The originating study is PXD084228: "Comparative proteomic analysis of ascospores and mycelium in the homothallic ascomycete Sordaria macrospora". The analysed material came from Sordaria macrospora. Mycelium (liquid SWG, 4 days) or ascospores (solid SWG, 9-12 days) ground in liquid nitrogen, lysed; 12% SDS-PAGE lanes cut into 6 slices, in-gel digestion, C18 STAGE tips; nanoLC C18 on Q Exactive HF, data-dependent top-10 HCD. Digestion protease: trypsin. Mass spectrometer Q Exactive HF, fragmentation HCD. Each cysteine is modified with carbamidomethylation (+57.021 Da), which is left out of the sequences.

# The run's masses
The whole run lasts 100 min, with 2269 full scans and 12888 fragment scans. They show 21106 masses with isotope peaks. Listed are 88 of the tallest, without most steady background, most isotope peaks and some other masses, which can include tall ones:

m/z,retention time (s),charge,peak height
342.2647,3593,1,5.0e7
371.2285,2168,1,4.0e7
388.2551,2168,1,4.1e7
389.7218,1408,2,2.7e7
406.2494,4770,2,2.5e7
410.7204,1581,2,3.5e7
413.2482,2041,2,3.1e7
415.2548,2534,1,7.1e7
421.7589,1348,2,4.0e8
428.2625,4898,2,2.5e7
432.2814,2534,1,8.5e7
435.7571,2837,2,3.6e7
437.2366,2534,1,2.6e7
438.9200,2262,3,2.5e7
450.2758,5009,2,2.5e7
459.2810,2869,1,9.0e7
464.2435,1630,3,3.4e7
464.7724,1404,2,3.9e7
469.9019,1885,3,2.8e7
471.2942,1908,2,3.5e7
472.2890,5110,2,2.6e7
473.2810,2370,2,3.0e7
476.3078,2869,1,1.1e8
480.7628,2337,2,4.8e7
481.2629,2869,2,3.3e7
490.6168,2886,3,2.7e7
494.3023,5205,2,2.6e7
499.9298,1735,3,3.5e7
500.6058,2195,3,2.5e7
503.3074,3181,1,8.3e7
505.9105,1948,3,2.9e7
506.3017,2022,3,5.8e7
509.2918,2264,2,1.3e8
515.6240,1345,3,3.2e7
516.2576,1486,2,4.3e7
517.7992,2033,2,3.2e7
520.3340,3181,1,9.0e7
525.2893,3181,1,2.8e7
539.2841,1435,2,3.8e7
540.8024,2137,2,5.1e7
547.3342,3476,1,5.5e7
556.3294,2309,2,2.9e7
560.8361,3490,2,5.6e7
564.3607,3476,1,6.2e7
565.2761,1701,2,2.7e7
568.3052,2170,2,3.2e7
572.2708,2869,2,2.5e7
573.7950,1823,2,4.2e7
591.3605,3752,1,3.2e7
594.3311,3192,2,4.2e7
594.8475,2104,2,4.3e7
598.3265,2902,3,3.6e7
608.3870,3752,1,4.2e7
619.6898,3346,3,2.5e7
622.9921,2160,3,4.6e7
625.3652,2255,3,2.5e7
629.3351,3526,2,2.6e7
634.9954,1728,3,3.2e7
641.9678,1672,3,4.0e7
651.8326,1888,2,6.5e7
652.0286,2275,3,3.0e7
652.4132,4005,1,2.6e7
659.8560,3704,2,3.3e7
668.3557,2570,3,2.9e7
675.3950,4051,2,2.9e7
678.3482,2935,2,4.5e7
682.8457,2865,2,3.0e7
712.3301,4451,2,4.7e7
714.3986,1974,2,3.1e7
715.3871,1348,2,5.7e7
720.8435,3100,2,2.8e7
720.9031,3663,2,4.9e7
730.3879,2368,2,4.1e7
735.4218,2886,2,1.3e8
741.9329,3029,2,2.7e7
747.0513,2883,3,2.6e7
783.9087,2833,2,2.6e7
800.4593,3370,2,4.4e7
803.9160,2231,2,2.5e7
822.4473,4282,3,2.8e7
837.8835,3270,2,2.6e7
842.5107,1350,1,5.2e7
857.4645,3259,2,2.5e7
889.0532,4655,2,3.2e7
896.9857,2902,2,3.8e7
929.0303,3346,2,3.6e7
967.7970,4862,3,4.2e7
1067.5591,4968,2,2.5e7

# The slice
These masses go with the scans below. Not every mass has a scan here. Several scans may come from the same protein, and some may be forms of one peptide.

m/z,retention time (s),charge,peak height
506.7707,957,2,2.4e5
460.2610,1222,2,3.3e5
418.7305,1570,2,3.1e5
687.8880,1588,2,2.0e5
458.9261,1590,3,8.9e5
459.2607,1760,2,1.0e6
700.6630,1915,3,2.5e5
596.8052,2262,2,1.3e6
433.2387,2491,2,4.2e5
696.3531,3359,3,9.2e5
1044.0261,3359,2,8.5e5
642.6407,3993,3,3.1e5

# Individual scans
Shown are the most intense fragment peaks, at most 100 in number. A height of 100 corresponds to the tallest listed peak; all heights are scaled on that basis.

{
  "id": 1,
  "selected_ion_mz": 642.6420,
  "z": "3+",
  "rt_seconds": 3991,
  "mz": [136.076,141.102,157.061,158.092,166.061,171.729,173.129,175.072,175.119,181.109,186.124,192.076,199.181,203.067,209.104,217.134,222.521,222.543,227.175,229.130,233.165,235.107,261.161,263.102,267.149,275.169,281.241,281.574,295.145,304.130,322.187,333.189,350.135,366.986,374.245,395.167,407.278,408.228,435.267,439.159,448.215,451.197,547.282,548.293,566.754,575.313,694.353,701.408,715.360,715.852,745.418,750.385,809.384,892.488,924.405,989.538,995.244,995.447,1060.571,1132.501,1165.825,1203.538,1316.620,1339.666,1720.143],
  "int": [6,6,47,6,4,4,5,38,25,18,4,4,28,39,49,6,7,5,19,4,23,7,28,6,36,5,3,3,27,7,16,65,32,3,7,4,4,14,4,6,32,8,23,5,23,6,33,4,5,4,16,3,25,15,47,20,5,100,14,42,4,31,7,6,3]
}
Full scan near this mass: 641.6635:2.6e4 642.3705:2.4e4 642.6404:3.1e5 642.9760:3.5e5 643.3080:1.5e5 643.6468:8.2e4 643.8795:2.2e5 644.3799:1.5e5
Matched peaks: 175.119 y1 | 333.189 y3 | 448.215 y4 | 547.282 y5 | 694.353 y6 | 809.384 y7 | 924.405 y8 | 995.447 y9 | 1132.501 y10 | 566.754 y10 2+ | 1203.538 y11 | 1316.620 y12 | 715.360 y13 2+ | 203.067 b2 | 350.135 b3 | 158.092 y1-NH3 | 229.130 y2-NH3 | 175.072 a2 | 181.109 internal AH-CO | 199.181 internal LL-CO | 209.104 internal AH | 227.175 internal LL | 233.165 internal FL-CO | 235.107 internal DF-CO | 261.161 internal FL | 263.102 internal DF | 267.149 internal FF-CO | 295.145 internal FF | 322.187 internal LAH | 374.245 internal FLL | 395.167 internal AHAD | 408.228 internal FFL | 439.159 internal HADD
Assignment: SDFFLLAHADDFVDSAR
Probability correct: 0.99

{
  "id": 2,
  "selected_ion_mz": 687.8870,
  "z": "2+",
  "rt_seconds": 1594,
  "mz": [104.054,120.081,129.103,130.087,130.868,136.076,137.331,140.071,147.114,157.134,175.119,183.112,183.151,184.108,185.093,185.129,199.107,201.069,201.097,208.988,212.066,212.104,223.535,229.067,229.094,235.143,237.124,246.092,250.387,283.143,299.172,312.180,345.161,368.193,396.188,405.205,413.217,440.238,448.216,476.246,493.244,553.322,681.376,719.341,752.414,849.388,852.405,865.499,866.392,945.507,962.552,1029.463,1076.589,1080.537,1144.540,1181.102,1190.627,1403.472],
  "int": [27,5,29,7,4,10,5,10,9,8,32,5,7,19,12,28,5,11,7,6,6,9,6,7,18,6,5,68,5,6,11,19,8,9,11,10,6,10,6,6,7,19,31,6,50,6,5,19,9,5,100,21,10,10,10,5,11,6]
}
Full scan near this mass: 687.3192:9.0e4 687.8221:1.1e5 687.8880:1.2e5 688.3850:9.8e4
Matched peaks: 175.119 y1 | 312.180 y2 | 440.238 y3 | 553.322 y4 | 681.376 y5 | 752.414 y6 | 865.499 y7 | 962.552 y8 | 1076.589 y9 | 1190.627 y10 | 185.129 b2 | 299.172 b3 | 413.217 b4 | 368.193 y6-NH3 2+ | 396.188 b4-NH3 | 493.244 b5-NH3 | 157.134 a2 | 184.108 internal NP-CO | 201.097 internal NN-CO | 212.104 internal NP | 229.094 internal NN
Assignment: LANNPLAQLQHR
Probability correct: 0.99

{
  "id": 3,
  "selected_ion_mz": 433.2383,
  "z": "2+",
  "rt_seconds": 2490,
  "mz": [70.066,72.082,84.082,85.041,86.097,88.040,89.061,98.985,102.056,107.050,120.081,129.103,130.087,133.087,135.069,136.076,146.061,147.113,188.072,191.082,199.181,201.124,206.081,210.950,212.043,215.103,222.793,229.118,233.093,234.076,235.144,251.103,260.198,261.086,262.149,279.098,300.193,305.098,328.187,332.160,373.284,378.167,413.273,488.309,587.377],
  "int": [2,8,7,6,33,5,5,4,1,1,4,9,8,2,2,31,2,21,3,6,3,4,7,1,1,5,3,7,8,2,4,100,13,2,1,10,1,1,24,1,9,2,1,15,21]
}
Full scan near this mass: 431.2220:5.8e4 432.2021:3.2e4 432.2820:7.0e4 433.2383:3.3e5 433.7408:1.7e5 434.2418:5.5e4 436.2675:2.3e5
Matched peaks: 147.113 y1 | 260.198 y2 | 373.284 y3 | 488.309 y4 | 587.377 y5 | 279.098 b2 | 378.167 b3 | 129.103 y1-H2O | 130.087 y1-NH3 | 261.086 b2-H2O | 88.040 a1 | 251.103 a2 | 201.124 internal DL-CO | 215.103 internal VD | 229.118 internal DL | 328.187 internal VDL | 72.082 immonium V | 84.082 immonium K-NH3 | 86.097 immonium L/I | 136.076 immonium Y
Assignment: DYVDLIK
Probability correct: 0.99

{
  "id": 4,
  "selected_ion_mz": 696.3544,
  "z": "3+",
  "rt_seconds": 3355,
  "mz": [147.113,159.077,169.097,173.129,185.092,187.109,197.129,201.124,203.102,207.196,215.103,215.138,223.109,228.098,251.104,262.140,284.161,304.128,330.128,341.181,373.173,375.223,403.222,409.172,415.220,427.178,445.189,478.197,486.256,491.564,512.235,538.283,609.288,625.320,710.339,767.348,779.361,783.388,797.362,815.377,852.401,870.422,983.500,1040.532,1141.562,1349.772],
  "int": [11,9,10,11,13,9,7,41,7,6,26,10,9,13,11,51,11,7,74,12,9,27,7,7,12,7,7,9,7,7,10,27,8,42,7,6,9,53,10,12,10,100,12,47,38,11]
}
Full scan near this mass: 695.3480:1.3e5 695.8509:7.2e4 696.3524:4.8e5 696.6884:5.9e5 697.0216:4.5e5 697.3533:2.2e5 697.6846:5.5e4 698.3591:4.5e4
Matched peaks: 147.113 y1 | 262.140 y2 | 375.223 y3 | 538.283 y4 | 625.320 y5 | 783.388 y7 | 870.422 y8 | 983.500 y9 | 1040.532 y10 | 1141.562 y11 | 215.103 b2 | 330.128 b3 | 852.401 y8-H2O | 815.377 b8-H2O | 187.109 a2 | 159.077 internal TG | 173.129 internal SI-CO | 185.092 internal TT-H2O | 197.129 internal IT-H2O | 201.124 internal SI | 203.102 internal TT | 215.138 internal IT | 223.109 internal SY-CO | 251.104 internal SY | 403.222 internal TTSI | 409.172 internal SASY
Assignment: VDDITTTSITGLSSASYIDK
Probability correct: 0.99

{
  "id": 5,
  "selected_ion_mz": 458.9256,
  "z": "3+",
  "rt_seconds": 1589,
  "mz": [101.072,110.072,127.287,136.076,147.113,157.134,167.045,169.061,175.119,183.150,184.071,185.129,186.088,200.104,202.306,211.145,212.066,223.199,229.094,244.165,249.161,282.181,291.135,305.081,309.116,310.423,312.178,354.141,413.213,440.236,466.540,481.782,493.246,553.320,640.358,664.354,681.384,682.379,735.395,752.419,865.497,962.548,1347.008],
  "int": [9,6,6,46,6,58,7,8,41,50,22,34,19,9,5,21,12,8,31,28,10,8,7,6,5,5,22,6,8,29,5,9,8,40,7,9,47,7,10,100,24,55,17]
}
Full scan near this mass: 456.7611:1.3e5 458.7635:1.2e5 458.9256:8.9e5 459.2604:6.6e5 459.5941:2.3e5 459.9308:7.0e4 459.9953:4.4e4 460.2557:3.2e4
The same neutral mass as scan 2, in a different charge state and at about the same time. Shared peaks include scan 2's y1, y2, y3, y4, y5, y6, y7 and y8.
Matched peaks: 175.119 y1 | 312.178 y2 | 440.236 y3 | 553.320 y4 | 681.384 y5 | 752.419 y6 | 865.497 y7 | 962.548 y8 | 481.782 y8 2+ | 185.129 b2 | 413.213 b4 | 664.354 y5-NH3 | 735.395 y6-NH3 | 493.246 b5-NH3 | 157.134 a2 | 183.150 internal PL-CO | 186.088 internal AN | 200.104 internal AQ | 211.145 internal PL | 229.094 internal NN | 282.181 internal PLA | 101.072 immonium Q | 110.072 immonium H
Assignment: LANNPLAQLQHR
Probability correct: 0.99

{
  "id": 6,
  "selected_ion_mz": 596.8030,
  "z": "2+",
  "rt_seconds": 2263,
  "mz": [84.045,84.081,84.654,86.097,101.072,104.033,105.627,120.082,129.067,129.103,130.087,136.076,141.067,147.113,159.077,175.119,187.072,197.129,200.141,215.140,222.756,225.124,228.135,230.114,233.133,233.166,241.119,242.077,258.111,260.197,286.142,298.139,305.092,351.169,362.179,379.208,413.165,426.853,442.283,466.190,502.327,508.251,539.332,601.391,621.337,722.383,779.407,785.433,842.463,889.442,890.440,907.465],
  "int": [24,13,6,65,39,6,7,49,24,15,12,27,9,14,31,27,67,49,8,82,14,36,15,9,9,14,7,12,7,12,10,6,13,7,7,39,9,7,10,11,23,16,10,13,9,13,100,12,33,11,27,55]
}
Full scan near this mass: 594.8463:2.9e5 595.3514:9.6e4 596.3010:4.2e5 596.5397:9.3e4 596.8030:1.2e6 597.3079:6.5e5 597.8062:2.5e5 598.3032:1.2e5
Matched peaks: 175.119 y1 | 379.208 y3 | 508.251 y4 | 621.337 y5 | 722.383 y6 | 779.407 y7 | 907.465 y8 | 187.072 b2 | 286.142 b3 | 362.179 y3-NH3 | 890.440 y8-NH3 | 159.077 a2 | 197.129 internal TL-H2O | 200.141 internal VQ-CO | 215.140 internal TL | 228.135 internal VQ | 84.045 immonium E-H2O | 86.097 immonium L/I | 101.072 immonium Q | 120.082 immonium F
Assignment: DAVQGTLEGFR
Probability correct: 0.99

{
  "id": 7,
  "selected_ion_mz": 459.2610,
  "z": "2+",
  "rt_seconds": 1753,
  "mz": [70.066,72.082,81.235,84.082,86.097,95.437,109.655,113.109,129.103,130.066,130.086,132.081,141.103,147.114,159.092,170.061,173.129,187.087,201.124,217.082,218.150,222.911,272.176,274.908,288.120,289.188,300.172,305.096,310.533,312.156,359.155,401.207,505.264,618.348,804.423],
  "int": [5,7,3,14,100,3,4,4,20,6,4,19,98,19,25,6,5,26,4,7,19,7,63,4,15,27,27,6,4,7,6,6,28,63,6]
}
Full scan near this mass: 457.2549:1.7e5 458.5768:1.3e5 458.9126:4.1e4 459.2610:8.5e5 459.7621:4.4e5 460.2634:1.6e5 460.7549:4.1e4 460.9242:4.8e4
Matched peaks: 147.114 y1 | 218.150 y2 | 289.188 y3 | 505.264 y5 | 618.348 y6 | 804.423 y7 | 300.172 b2 | 129.103 y1-H2O | 130.086 y1-NH3 | 201.124 y2-NH3 | 401.207 y4-NH3 | 272.176 a2 | 217.082 internal SE | 288.120 internal SEA | 359.155 internal SEAA | 84.082 immonium K-NH3 | 86.097 immonium L/I | 159.092 immonium W
Assignment: LWLSEAAK
Probability correct: 0.99

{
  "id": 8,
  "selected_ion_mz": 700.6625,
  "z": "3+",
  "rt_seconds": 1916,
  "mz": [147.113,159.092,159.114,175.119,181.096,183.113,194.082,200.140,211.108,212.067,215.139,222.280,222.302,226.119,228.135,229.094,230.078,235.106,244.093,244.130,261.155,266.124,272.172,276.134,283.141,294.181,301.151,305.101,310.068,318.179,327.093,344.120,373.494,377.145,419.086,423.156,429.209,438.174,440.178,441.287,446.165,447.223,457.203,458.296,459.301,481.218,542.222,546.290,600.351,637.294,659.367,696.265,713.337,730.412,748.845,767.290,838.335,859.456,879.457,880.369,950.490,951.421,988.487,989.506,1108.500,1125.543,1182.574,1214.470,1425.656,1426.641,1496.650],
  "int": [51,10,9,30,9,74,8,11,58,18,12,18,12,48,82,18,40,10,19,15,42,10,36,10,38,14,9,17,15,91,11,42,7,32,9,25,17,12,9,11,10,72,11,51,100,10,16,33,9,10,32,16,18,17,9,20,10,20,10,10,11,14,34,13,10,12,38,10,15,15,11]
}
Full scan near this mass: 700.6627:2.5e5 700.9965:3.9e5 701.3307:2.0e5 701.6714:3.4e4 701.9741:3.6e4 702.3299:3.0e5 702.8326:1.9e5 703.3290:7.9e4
Matched peaks: 147.113 y1 | 261.155 y2 | 318.179 y3 | 447.223 y4 | 546.290 y5 | 659.367 y6 | 730.412 y7 | 859.456 y8 | 988.487 y9 | 1125.543 y10 | 1182.574 y11 | 1425.656 y14 | 713.337 y14 2+ | 748.845 y15 2+ | 228.135 b2 | 457.203 b4 | 244.130 y2-NH3 | 301.151 y3-NH3 | 429.209 y4-H2O | 211.108 b2-NH3 | 440.178 b4-NH3 | 200.140 a2 | 229.094 internal NN | 230.078 internal ND | 244.093 internal AGD | 266.124 internal AGH | 276.134 internal FAG | 344.120 internal NND | 377.145 internal NDF
Assignment: LNNDFAGDAGHEEALVEGNK
Probability correct: 0.99

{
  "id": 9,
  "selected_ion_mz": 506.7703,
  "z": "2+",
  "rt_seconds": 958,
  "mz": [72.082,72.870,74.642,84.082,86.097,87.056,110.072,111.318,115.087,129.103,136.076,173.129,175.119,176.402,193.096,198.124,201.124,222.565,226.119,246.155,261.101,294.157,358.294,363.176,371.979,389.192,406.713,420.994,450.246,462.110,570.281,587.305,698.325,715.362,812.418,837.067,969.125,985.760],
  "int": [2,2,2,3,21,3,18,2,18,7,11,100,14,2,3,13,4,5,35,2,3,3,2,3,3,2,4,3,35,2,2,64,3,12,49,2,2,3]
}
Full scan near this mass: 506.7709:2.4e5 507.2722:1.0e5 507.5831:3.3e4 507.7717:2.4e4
Matched peaks: 175.119 y1 | 246.155 y2 | 450.246 y4 | 587.305 y5 | 294.157 y5 2+ | 715.362 y6 | 812.418 y7 | 406.713 y7 2+ | 201.124 b2 | 570.281 y5-NH3 | 173.129 a2 | 198.124 internal PQ-CO | 226.119 internal PQ | 363.176 internal PQH | 86.097 immonium L/I | 110.072 immonium H
Assignment: SLPQHGFAR
Probability correct: 0.99

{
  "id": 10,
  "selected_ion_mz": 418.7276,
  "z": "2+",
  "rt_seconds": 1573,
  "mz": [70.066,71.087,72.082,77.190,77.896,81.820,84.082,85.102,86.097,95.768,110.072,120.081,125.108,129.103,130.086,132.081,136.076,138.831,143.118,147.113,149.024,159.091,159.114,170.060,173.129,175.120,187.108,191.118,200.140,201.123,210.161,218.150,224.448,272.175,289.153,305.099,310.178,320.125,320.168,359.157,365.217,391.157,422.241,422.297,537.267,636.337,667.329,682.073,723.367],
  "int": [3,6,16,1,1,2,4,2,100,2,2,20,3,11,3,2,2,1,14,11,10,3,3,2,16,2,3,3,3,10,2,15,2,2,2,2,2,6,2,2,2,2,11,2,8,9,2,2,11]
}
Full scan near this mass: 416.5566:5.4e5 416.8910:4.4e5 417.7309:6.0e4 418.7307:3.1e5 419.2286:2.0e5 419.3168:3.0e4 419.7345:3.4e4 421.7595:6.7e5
Matched peaks: 147.113 y1 | 218.150 y2 | 365.217 y3 | 422.241 y4 | 537.267 y5 | 636.337 y6 | 723.367 y7 | 201.123 b2 | 129.103 y1-H2O | 130.086 y1-NH3 | 200.140 y2-H2O | 173.129 a2 | 159.114 internal SV-CO | 187.108 internal SV | 320.125 internal DGF | 359.157 internal SVDG | 72.082 immonium V | 84.082 immonium K-NH3 | 86.097 immonium L/I | 120.081 immonium F
Assignment: LSVDGFAK
Probability correct: 0.90

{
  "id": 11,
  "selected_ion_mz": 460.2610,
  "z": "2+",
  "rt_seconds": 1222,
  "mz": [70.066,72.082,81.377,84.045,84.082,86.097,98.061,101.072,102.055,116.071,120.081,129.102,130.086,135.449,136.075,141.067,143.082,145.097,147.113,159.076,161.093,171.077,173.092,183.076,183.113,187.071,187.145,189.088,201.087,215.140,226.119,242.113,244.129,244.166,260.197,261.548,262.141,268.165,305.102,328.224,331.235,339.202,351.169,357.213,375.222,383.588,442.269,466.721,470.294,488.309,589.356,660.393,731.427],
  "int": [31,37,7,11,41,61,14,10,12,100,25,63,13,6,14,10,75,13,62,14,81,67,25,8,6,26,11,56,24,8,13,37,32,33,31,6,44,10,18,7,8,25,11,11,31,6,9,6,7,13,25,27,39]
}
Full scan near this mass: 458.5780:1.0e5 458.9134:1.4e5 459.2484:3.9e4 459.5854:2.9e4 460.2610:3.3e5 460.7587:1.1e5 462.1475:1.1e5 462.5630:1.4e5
Matched peaks: 147.113 y1 | 262.141 y2 | 375.222 y3 | 488.309 y4 | 589.356 y5 | 660.393 y6 | 731.427 y7 | 189.088 b2 | 129.102 y1-H2O | 130.086 y1-NH3 | 244.129 y2-H2O | 357.213 y3-H2O | 470.294 y4-H2O | 171.077 b2-H2O | 242.113 b3-H2O | 161.093 a2 | 143.082 internal AA | 145.097 internal TA-CO | 173.092 internal TA | 187.145 internal TL-CO | 215.140 internal TL | 328.224 internal TLL | 84.082 immonium K-NH3 | 86.097 immonium L/I
Assignment: STAATLLDK
Probability correct: 0.99

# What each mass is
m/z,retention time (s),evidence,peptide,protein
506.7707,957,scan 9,SLPQHGFAR,Glucose-6-phosphate 1-epimerase (A0A8S8ZRA4)
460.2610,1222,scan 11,STAATLLDK,Autophagy-related protein 3 (A0A8S8ZMV5)
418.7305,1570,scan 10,LSVDGFAK,enoyl-[acyl-carrier-protein] reductase (A0A8S8ZWC3)
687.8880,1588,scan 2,LANNPLAQLQHR,INT6
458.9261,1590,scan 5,LANNPLAQLQHR,INT6
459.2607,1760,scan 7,LWLSEAAK,Glucose-6-phosphate 1-epimerase (A0A8S8ZRA4)
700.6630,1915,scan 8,LNNDFAGDAGHEEALVEGNK,Autophagy-related protein 3 (A0A8S8ZMV5)
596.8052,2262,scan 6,DAVQGTLEGFR,enoyl-[acyl-carrier-protein] reductase (A0A8S8ZWC3)
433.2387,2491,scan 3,DYVDLIK,enoyl-[acyl-carrier-protein] reductase (A0A8S8ZWC3)
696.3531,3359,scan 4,VDDITTTSITGLSSASYIDK,Glucose-6-phosphate 1-epimerase (A0A8S8ZRA4)
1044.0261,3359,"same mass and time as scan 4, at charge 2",VDDITTTSITGLSSASYIDK,Glucose-6-phosphate 1-epimerase (A0A8S8ZRA4)
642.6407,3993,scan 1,SDFFLLAHADDFVDSAR,INT6

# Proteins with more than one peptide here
- Scans 1, 2 and 5: 2 peptides of Eukaryotic translation initiation factor 3 subunit E (INT6, A0A8S9A3I4). These scans cover residues 216-227 and 340-356 of its 443 residues.
- Scans 3, 6 and 10: 3 peptides of enoyl-[acyl-carrier-protein] reductase (SMACR_01336, A0A8S8ZWC3). These scans cover residues 210-224 and 415-425 of its 436 residues.
- Scans 4, 7 and 9: 3 peptides of Glucose-6-phosphate 1-epimerase (SMACR_04833, A0A8S8ZRA4). These scans cover residues 63-70, 99-107 and 212-231 of its 346 residues.
- Scans 8 and 11: 2 peptides of Autophagy-related protein 3 (SMACR_05399, A0A8S8ZMV5). These scans cover residues 6-14 and 82-101 of its 346 residues.